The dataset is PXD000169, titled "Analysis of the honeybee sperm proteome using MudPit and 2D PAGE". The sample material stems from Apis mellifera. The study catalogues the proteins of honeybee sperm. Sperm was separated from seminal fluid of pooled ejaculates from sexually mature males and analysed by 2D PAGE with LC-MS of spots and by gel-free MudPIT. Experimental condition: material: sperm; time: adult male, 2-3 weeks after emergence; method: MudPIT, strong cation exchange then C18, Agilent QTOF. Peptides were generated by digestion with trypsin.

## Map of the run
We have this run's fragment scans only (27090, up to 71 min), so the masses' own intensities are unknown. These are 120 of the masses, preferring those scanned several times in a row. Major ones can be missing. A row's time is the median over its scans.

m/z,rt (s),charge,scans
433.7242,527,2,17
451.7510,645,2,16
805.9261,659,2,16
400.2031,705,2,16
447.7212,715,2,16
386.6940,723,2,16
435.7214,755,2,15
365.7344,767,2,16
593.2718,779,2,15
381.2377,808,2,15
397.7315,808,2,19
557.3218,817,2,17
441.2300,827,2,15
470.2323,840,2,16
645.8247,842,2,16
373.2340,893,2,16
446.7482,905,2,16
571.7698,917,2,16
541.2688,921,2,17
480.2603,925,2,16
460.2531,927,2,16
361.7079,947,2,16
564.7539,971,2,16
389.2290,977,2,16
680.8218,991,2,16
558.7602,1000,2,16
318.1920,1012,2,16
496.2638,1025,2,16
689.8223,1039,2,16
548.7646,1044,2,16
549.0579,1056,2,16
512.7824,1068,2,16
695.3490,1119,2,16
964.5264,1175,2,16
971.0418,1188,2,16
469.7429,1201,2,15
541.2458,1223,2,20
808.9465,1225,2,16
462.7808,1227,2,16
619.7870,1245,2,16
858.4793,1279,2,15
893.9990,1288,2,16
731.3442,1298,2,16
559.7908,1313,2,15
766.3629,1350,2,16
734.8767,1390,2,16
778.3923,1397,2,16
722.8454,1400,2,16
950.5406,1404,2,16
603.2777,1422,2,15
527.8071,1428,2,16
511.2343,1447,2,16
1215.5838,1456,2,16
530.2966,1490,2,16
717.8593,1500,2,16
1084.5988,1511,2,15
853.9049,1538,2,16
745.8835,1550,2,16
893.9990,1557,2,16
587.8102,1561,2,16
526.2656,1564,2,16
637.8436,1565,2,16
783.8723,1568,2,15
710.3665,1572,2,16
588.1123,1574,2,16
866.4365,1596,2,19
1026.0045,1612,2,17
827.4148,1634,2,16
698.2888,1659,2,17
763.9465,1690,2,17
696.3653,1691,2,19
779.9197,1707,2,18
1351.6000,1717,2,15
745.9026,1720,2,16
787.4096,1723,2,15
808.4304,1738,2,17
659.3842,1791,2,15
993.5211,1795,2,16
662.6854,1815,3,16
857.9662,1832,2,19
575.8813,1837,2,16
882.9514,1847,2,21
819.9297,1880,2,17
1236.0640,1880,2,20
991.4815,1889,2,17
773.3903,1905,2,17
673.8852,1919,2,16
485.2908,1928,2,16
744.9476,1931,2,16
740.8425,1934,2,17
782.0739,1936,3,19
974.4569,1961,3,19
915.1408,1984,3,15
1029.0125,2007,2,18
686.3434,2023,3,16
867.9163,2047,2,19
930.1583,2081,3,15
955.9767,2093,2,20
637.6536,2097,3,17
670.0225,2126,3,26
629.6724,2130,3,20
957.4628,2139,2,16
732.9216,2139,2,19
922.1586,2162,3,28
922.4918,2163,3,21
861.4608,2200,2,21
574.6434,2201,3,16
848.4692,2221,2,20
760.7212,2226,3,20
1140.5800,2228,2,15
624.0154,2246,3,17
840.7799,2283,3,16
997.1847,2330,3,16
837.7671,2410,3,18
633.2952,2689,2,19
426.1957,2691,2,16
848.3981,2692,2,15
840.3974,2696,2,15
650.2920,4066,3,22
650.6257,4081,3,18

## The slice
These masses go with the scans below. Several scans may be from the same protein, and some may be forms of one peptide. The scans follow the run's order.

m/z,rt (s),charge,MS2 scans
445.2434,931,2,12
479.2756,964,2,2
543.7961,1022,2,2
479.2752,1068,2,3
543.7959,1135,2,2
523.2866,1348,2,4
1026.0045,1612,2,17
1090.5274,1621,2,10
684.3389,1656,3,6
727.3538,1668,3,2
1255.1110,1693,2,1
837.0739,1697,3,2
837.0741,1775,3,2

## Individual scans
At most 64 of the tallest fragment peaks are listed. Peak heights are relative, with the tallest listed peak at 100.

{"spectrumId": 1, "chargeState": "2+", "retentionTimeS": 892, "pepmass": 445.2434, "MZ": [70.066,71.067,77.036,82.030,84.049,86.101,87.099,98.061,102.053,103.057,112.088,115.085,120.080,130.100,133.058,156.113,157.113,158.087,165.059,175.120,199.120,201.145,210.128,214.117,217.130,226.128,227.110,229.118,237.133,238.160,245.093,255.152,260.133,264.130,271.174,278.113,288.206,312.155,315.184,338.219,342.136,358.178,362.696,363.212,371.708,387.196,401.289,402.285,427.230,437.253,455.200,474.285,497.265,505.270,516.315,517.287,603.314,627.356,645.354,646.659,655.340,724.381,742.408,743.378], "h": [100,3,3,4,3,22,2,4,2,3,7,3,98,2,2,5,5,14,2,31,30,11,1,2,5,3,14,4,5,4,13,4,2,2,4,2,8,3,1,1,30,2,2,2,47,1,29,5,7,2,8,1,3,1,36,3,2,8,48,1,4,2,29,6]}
Marked peaks:
70.07,Imm-P
102.05,Imm-E
112.09,Imm-R-NH3
120.08,Imm-F
175.12,y1
217.13,a2
229.12,int(DI)
271.17,y2-NH3
288.21,y2
342.14,int(PED)
362.70,y6-H2O^2
371.71,y6^2
401.29,y3
402.29,y3 13C
516.32,y4
627.36,y5-H2O
645.35,y5
724.38,y6-H2O
742.41,y6
Best match: FPEDILR
Posterior probability: 0.99
Competing matches: none
Source protein: MICOS complex subunit MIC60 (408548, A0A7M7LQI1)

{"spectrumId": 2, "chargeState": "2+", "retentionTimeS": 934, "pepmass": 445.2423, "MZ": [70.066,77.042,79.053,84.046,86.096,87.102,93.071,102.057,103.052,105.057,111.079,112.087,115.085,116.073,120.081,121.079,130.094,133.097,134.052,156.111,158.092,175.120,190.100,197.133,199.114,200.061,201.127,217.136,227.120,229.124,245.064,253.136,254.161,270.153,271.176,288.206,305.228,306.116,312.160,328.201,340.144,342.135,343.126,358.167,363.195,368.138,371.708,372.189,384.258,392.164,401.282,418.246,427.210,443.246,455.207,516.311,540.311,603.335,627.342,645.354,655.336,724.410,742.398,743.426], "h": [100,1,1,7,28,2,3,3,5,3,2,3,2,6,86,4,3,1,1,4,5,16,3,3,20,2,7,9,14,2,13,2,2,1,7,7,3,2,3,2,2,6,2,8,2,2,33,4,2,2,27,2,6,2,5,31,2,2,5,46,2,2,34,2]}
Same precursor as scan 1. The peaks in common include that scan's y1, y2, y3, y4, y5, y6 and y6^2.
Marked peaks:
70.07,Imm-P
84.05,Imm-E-H2O
86.10,Imm-L/I
87.10,Imm-L/I 13C
102.06,Imm-E
112.09,Imm-R-NH3
120.08,Imm-F
158.09,y1-NH3
175.12,y1
217.14,a2
227.12,b2-H2O
271.18,y2-NH3
288.21,y2
363.20,y6-NH3^2
371.71,y6^2
384.26,y3-NH3
401.28,y3
455.21,int(PEDI)
516.31,y4
627.34,y5-H2O
645.35,y5
724.41,y6-H2O
742.40,y6
Best match: FPEDILR
Posterior probability: 0.99
Competing matches: none
Source protein: MICOS complex subunit MIC60 (408548, A0A7M7LQI1)

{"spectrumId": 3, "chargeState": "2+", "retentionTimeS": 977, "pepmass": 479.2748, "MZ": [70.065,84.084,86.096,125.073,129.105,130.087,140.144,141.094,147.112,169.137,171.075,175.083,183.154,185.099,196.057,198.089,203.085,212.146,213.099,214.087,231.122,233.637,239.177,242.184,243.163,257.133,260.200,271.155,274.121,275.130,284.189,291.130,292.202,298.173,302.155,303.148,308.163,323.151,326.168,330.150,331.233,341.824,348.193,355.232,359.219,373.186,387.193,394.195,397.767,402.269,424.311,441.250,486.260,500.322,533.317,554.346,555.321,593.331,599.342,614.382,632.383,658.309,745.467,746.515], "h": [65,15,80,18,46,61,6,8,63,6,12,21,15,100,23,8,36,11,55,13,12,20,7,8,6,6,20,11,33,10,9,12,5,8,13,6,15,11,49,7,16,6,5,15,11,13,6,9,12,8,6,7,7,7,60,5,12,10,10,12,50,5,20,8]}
Marked peaks:
70.07,Imm-P
86.10,Imm-L/I
129.11,y1-H2O
130.09,y1-NH3
147.11,y1
185.10,a2
203.09,int(MA)
242.18,y2-H2O
243.16,y2-NH3
260.20,y2
274.12,int(MAA)
298.17,a3
302.16,int(VMA)
308.16,b3-H2O
326.17,b3
331.23,y3
373.19,int(VMAA)
402.27,y4
441.25,int(PLVM)
533.32,y5
632.38,y6
745.47,y7
Best match: DPLVMAAIK
Posterior probability: 0.99
Competing matches: none
Source protein: MICOS complex subunit MIC60 (408548, A0A7M7LQI1)

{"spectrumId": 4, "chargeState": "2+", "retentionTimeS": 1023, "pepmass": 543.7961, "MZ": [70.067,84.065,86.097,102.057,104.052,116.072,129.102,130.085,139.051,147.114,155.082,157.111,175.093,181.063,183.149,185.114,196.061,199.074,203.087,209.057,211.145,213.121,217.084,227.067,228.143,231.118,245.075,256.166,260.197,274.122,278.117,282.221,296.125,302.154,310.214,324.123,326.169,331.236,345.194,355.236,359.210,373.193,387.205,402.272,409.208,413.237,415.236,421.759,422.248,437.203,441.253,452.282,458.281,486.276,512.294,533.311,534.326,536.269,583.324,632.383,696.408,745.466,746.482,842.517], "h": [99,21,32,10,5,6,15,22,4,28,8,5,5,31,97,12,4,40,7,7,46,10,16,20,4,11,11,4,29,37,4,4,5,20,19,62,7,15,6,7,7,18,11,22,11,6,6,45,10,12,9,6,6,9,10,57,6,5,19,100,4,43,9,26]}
Relative to scan 3, the neutral mass is about 129.04 Da heavier. Shared peaks include that scan's y1, y2, y3, y4, y5, y6 and y7.
Marked peaks:
70.07,Imm-P
86.10,Imm-L/I
102.06,a1
104.05,Imm-M
129.10,y1-H2O
130.09,y1-NH3
147.11,y1
175.09,int(MA-CO)
183.15,int(PL-CO)
203.09,int(MA)
211.15,int(PL)
217.08,a2
227.07,b2-H2O
231.12,int(VM)
245.08,b2
256.17,int(AAI)
260.20,y2
274.12,int(MAA)
302.15,int(VMA)
310.21,int(PLV)
324.12,b3-H2O
326.17,int(DPL)
331.24,y3
373.19,int(VMAA)
387.21,int(MAAI)
402.27,y4
415.24,int(LVMA)
421.76,y8^2
437.20,b4-H2O
441.25,int(PLVM)
512.29,int(PLVMA)
533.31,y5
536.27,b5-H2O
583.32,int(PLVMAA)
632.38,y6
745.47,y7
842.52,y8
Best match: EDPLVMAAIK
Posterior probability: 0.99
Competing matches: none
Source protein: MICOS complex subunit MIC60 (408548, A0A7M7LQI1)

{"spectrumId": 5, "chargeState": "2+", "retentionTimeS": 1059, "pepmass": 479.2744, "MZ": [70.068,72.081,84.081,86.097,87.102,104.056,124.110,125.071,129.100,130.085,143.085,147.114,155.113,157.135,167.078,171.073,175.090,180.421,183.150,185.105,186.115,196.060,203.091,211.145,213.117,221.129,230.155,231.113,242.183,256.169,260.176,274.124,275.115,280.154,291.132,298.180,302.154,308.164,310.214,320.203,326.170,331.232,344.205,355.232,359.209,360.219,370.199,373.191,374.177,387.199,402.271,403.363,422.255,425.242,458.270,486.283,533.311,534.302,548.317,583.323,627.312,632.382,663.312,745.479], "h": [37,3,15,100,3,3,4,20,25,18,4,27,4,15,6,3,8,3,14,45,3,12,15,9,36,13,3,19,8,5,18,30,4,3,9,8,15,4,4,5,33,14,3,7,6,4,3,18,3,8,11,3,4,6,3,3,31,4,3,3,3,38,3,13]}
Same precursor as scan 3. Shared peaks include scan 3's b3, y1, y3, y4, y5, y6 and y7.
Marked peaks:
70.07,Imm-P
72.08,Imm-V
84.08,Imm-K-NH3
86.10,Imm-L/I
87.10,Imm-L/I 13C
129.10,y1-H2O
130.09,y1-NH3
143.09,int(AA)
147.11,y1
183.15,int(PL-CO)
211.15,int(PL)
231.11,int(VM)
242.18,y2-H2O
256.17,int(AAI)
274.12,int(MAA)
298.18,a3
302.15,int(VMA)
308.16,b3-H2O
310.21,int(PLV)
326.17,b3
331.23,y3
344.21,int(LVM)
373.19,int(VMAA)
402.27,y4
425.24,b4
533.31,y5
583.32,int(PLVMAA)
627.31,b6
632.38,y6
745.48,y7
Best match: DPLVMAAIK
Posterior probability: 0.99
Competing matches: none
Source protein: MICOS complex subunit MIC60 (408548, A0A7M7LQI1)

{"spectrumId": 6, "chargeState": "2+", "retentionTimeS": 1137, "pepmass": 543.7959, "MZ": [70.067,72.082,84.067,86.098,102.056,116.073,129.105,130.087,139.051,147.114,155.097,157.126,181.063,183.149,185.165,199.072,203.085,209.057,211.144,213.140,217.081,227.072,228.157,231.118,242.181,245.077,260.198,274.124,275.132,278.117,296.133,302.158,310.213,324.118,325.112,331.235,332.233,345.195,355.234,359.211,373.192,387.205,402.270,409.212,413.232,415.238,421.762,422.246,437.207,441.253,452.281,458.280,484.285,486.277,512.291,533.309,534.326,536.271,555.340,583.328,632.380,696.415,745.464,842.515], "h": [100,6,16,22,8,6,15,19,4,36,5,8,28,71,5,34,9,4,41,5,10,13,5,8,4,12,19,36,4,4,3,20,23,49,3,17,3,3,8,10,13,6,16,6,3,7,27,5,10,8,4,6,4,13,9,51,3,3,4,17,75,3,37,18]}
The same precursor as scan 4, but 2 min later. Recurring here: that scan's y2, y3, y4, y5, y6, y7, y8 and y8^2.
Marked peaks:
70.07,Imm-P
72.08,Imm-V
86.10,Imm-L/I
102.06,a1
129.11,y1-H2O
130.09,y1-NH3
147.11,y1
183.15,int(PL-CO)
203.09,int(MA)
211.14,int(PL)
217.08,a2
231.12,int(VM)
245.08,b2
260.20,y2
274.12,int(MAA)
275.13,int(MAA) 13C
302.16,int(VMA)
310.21,int(PLV)
324.12,b3-H2O
331.24,y3
332.23,y3 13C
373.19,int(VMAA)
387.21,int(MAAI)
402.27,y4
415.24,int(LVMA)
421.76,y8^2
437.21,b4-H2O
441.25,int(PLVM)
512.29,int(PLVMA)
533.31,y5
536.27,b5-H2O
583.33,int(PLVMAA)
632.38,y6
745.46,y7
842.52,y8
Best match: EDPLVMAAIK
Posterior probability: 0.99
Competing matches: none
Source protein: MICOS complex subunit MIC60 (408548, A0A7M7LQI1)

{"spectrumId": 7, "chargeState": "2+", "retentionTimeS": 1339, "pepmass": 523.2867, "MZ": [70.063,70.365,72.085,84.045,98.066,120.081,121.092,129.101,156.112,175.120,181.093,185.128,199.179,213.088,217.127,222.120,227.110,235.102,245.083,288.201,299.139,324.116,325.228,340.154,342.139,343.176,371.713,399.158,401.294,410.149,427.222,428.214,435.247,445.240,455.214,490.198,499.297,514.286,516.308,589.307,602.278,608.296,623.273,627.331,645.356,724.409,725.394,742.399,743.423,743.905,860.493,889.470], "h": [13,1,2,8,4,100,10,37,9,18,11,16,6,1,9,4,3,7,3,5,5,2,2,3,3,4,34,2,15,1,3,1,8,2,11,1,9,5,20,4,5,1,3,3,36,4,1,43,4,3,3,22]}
Compared with scan 1, the neutral mass is about 156.09 Da heavier. Recurring here: that scan's y1, y2, y3, y4, y5, y6 and y6^2.
Marked peaks:
70.06,Imm-P
84.05,Imm-E-H2O
120.08,Imm-F
129.10,a2
175.12,y1
288.20,y2
371.71,y6^2
401.29,y3
445.24,y7^2
455.21,int(PEDI)
499.30,y4-NH3
514.29,parent-H2O^2
516.31,y4
627.33,y5-H2O
645.36,y5
724.41,y6-H2O
725.39,y6-NH3
742.40,y6
889.47,y7
Best match: GVFPEDILR
Posterior probability: 0.99
Competing matches: none
Source protein: MICOS complex subunit MIC60 (408548, A0A7M7LQI1)

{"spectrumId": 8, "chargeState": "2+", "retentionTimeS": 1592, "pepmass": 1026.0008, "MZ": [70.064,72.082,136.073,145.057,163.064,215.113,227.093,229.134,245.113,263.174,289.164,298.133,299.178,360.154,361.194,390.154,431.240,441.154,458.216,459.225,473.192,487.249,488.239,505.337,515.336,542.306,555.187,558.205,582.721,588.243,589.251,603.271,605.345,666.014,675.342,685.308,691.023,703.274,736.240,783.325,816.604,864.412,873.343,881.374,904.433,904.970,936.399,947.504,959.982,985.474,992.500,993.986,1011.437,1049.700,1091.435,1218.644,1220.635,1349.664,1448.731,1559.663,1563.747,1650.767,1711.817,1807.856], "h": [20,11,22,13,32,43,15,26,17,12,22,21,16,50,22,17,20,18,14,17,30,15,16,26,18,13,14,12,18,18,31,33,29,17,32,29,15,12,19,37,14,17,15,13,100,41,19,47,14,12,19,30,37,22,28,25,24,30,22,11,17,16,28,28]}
Marked peaks:
70.06,Imm-P
72.08,Imm-V
227.09,b2-NH3
289.16,y2
360.15,int(PFD)
459.23,int(PFDV)
488.24,b4
515.34,y4
603.27,b5
675.34,y11^2
685.31,b6-NH3
904.43,y15^2
959.98,y16-NH3^2
992.50,y8
1220.64,y10
1349.66,y11
1448.73,y12
1563.75,y13
1807.86,y15
Best match: DKPFDVEDLNTFDILNR
Posterior probability: 0.99
Competing matches: none
Source protein: MICOS complex subunit MIC60 (408548, A0A7M7LQI1)

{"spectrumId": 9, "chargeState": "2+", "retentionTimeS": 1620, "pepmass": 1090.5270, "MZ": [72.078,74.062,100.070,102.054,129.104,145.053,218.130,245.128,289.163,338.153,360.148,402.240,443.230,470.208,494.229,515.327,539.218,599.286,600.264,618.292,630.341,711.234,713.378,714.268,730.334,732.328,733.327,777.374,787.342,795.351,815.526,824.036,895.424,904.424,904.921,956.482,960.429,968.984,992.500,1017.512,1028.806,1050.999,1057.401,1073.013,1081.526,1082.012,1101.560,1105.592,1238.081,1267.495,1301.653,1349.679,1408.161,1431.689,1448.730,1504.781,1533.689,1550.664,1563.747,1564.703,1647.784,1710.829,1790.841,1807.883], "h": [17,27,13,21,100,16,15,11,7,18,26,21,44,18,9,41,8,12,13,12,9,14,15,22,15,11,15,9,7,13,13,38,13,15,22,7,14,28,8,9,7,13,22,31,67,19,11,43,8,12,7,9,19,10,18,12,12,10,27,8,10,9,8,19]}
Against scan 8, the neutral mass is about 129.05 Da heavier. Recurring here: scan 8's y2, y4, y8, y11, y12, y13, y15 and y15^2. Shifted by that mass: that scan's b5 to 732.33 (b6 here).
Marked peaks:
72.08,Imm-V
102.05,a1
245.13,int(PF)
289.16,y2
360.15,int(PFD)
402.24,y3
470.21,b4
515.33,y4
599.29,b5-H2O
600.26,b5-NH3
630.34,y5
732.33,b6
895.42,y15-H2O^2
904.42,y15^2
904.92,y15^2 13C
960.43,b8
992.50,y8
1017.51,y17-NH3^2
1057.40,b9-H2O
1081.53,parent-H2O^2
1082.01,parent-NH3^2
1105.59,y9
1349.68,y11
1431.69,y12-NH3
1448.73,y12
1533.69,b13-NH3
1550.66,b13
1563.75,y13
1710.83,y14
1790.84,y15-NH3
1807.88,y15
Best match: EDKPFDVEDLNTFDILNR
Posterior probability: 0.99
Competing matches: none
Source protein: MICOS complex subunit MIC60 (408548, A0A7M7LQI1)

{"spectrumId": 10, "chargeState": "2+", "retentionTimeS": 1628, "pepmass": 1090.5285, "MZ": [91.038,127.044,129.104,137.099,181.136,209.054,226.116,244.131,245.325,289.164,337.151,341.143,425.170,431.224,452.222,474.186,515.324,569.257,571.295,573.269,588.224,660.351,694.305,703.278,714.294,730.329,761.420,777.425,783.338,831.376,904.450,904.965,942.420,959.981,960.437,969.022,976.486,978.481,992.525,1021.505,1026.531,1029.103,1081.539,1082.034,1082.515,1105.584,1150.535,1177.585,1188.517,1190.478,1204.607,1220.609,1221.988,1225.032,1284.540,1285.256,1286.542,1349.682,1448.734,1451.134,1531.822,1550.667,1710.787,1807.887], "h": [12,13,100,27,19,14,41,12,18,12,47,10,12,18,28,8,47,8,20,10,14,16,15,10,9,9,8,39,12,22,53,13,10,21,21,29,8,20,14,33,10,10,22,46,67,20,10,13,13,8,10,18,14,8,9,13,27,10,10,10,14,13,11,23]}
The same precursor as scan 9 and at about the same time. The peaks in common include that scan's b8, b13, y2, y4, y9, y11, y12 and y15.
Marked peaks:
289.16,y2
452.22,b4-H2O
515.32,y4
714.29,b6-H2O
777.43,y6
831.38,b7
904.45,y15^2
904.97,y15^2 13C
942.42,b8-H2O
959.98,y16-NH3^2
960.44,b8
992.53,y8
1081.54,parent-H2O^2
1082.03,parent-NH3^2
1105.58,y9
1188.52,b10
1220.61,y10
1284.54,b11-H2O
1349.68,y11
1448.73,y12
1550.67,b13
1710.79,y14
1807.89,y15
Best match: EDKPFDVEDLNTFDILNR
Posterior probability: 0.99
Competing matches: none
Source protein: MICOS complex subunit MIC60 (408548, A0A7M7LQI1)

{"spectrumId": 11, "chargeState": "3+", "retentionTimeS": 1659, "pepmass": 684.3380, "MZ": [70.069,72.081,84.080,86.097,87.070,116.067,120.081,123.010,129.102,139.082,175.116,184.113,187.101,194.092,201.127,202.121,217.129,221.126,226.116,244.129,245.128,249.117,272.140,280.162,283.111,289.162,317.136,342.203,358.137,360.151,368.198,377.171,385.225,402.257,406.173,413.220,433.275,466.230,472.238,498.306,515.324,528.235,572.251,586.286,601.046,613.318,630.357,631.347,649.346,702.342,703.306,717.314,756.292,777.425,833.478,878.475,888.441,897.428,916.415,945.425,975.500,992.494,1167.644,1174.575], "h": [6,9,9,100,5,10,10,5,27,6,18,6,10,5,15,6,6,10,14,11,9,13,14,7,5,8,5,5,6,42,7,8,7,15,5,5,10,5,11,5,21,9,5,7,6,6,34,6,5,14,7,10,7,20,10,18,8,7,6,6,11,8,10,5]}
Same neutral mass as scan 8, at another charge. The peaks in common include that scan's y2, y4 and y8.
Marked peaks:
72.08,Imm-V
84.08,Imm-K-NH3
86.10,Imm-L/I
120.08,Imm-F
175.12,y1
217.13,int(PF-CO)
226.12,b2-H2O
244.13,b2
245.13,int(PF)
272.14,y2-NH3
289.16,y2
342.20,int(DIL)
360.15,int(PFD)
385.23,y3-NH3
498.31,y4-NH3
515.32,y4
613.32,y5-NH3
630.36,y5
702.34,b6
777.43,y6
878.48,y7
975.50,y8-NH3
992.49,y8
Best match: DKPFDVEDLNTFDILNR
Posterior probability: 0.99
Competing matches: none
Source protein: MICOS complex subunit MIC60 (408548, A0A7M7LQI1)

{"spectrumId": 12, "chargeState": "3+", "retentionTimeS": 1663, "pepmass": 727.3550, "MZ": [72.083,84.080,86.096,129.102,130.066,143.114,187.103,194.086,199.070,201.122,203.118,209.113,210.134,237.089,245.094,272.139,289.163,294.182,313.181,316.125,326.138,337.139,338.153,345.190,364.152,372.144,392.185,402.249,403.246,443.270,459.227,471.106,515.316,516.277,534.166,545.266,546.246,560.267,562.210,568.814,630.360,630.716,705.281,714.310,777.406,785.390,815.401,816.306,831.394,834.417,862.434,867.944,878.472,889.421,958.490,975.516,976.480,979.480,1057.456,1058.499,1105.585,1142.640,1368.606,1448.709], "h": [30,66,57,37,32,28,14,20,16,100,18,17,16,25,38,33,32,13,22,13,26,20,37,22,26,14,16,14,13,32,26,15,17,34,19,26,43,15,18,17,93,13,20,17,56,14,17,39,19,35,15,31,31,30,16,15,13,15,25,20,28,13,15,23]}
Same neutral mass as scan 10, at another charge. The peaks in common include scan 10's b7, y2, y4, y9 and y12.
Marked peaks:
72.08,Imm-V
84.08,Imm-K-NH3
86.10,Imm-L/I
272.14,y2-NH3
289.16,y2
345.19,a3
364.15,int(TFD)
402.25,y3
459.23,int(PFDV)
515.32,y4
630.36,y5
714.31,b6-H2O
777.41,y6
831.39,b7
878.47,y7
975.52,y8-NH3
1057.46,b9-H2O
1105.59,y9
1448.71,y12
Best match: EDKPFDVEDLNTFDILNR
Posterior probability: 0.99
Competing matches: none
Source protein: MICOS complex subunit MIC60 (408548, A0A7M7LQI1)

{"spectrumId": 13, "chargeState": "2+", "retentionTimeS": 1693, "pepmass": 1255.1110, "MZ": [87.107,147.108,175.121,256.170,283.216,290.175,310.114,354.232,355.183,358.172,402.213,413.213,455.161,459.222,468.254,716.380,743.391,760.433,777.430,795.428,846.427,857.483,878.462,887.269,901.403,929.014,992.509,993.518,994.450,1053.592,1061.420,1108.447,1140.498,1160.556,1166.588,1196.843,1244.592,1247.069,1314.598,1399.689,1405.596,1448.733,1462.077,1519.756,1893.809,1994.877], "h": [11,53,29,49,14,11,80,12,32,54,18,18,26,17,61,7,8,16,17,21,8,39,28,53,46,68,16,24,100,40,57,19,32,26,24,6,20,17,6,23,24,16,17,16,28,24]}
Compared with scan 12, this peptide measures about 329.16 Da heavier. Recurring here: scan 12's y7 and y12. Moved by the same mass: scan 12's b7 to 1160.56 (b10 here).
Marked peaks:
175.12,y1
459.22,b4
716.38,y12-NH3^2
777.43,y6
878.46,y7
992.51,y8
1160.56,b10
1448.73,y12
1994.88,b17
Best match: SELEDKPFDVEDLNTFDILNR
Posterior probability: 0.90
Competing matches: none
Source protein: MICOS complex subunit MIC60 (408548, A0A7M7LQI1)

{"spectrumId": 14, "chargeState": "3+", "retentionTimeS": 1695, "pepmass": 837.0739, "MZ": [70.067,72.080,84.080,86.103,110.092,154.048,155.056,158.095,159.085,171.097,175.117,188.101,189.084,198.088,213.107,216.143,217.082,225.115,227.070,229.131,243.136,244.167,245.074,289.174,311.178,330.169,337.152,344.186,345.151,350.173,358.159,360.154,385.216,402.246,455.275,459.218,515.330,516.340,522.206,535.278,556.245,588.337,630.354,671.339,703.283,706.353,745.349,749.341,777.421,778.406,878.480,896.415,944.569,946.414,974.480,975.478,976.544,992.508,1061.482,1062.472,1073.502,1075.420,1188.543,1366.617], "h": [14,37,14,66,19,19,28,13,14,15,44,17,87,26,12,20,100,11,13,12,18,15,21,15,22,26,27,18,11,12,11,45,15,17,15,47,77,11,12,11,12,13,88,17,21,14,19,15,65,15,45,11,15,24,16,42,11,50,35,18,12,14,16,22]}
The same neutral mass as scan 13, in a different charge state and at about the same time. Recurring here: scan 13's b4, y1, y6, y7 and y8.
Marked peaks:
70.07,Imm-P
72.08,Imm-V
84.08,Imm-K-NH3
158.10,y1-NH3
175.12,y1
189.08,a2
217.08,b2
227.07,int(ED-H2O)
243.14,int(EL)
245.07,int(ED)
330.17,b3
358.16,int(LED)
360.15,int(PFD)
385.22,y3-NH3
402.25,y3
459.22,b4
515.33,y4
516.34,y4 13C
556.25,b5-H2O
630.35,y5
703.28,int(PFDVED)
777.42,y6
878.48,y7
946.41,b8
974.48,y8-H2O
975.48,y8-NH3
992.51,y8
1061.48,b9
1062.47,b9 13C
Best match: SELEDKPFDVEDLNTFDILNR
Posterior probability: 0.99
Competing matches: none
Source protein: MICOS complex subunit MIC60 (408548, A0A7M7LQI1)

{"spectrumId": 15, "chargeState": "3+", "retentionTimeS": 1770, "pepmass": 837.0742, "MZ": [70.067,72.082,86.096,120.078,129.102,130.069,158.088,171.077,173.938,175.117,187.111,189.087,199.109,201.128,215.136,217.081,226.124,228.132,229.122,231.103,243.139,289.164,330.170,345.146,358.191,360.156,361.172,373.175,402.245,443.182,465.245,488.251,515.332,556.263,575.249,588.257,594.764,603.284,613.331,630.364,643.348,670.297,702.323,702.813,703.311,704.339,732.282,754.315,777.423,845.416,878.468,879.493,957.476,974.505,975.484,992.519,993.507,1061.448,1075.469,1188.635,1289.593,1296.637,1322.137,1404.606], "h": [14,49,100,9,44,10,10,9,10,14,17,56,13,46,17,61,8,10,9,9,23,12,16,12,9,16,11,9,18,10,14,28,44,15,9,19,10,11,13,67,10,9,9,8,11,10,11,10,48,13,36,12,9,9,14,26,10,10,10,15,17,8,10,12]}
The same precursor as scan 14. The peaks in common include scan 14's b3, y1, y3, y4, y5, y6, y7 and y8.
Marked peaks:
70.07,Imm-P
72.08,Imm-V
86.10,Imm-L/I
120.08,Imm-F
158.09,y1-NH3
175.12,y1
189.09,a2
217.08,b2
228.13,int(LN)
289.16,y2
330.17,b3
360.16,int(PFD)
373.18,int(EDK)
402.25,y3
488.25,y8-NH3^2
515.33,y4
588.26,int(PFDVE)
613.33,y5-NH3
630.36,y5
702.32,b6
702.81,b12^2
703.31,b12^2 13C
777.42,y6
878.47,y7
974.51,y8-H2O
975.48,y8-NH3
992.52,y8
993.51,y8 13C
1061.45,b9
1289.59,b11
1404.61,b12
Best match: SELEDKPFDVEDLNTFDILNR
Posterior probability: 0.99
Competing matches: none
Source protein: MICOS complex subunit MIC60 (408548, A0A7M7LQI1)

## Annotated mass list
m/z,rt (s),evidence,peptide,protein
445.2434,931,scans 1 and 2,FPEDILR,MICOS complex subunit MIC60 (A0A7M7LQI1)
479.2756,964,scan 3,DPLVMAAIK,MICOS complex subunit MIC60 (A0A7M7LQI1)
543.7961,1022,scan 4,EDPLVMAAIK,MICOS complex subunit MIC60 (A0A7M7LQI1)
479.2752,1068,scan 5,DPLVMAAIK,MICOS complex subunit MIC60 (A0A7M7LQI1)
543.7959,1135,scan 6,EDPLVMAAIK,MICOS complex subunit MIC60 (A0A7M7LQI1)
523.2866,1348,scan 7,GVFPEDILR,MICOS complex subunit MIC60 (A0A7M7LQI1)
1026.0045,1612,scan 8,DKPFDVEDLNTFDILNR,MICOS complex subunit MIC60 (A0A7M7LQI1)
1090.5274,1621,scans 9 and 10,EDKPFDVEDLNTFDILNR,MICOS complex subunit MIC60 (A0A7M7LQI1)
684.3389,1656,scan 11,DKPFDVEDLNTFDILNR,MICOS complex subunit MIC60 (A0A7M7LQI1)
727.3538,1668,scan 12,EDKPFDVEDLNTFDILNR,MICOS complex subunit MIC60 (A0A7M7LQI1)
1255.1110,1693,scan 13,SELEDKPFDVEDLNTFDILNR,MICOS complex subunit MIC60 (A0A7M7LQI1)
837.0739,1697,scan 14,SELEDKPFDVEDLNTFDILNR,MICOS complex subunit MIC60 (A0A7M7LQI1)
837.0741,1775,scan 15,SELEDKPFDVEDLNTFDILNR,MICOS complex subunit MIC60 (A0A7M7LQI1)

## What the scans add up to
- Scans 1, 2, 3, 4, 5, 6, 7, 8, 9, 10, 11, 12, 13, 14 and 15: 7 peptides of MICOS complex subunit MIC60 (408548, A0A7M7LQI1). These scans cover residues 590-599, 609-617 and 663-683 of its 854 residues.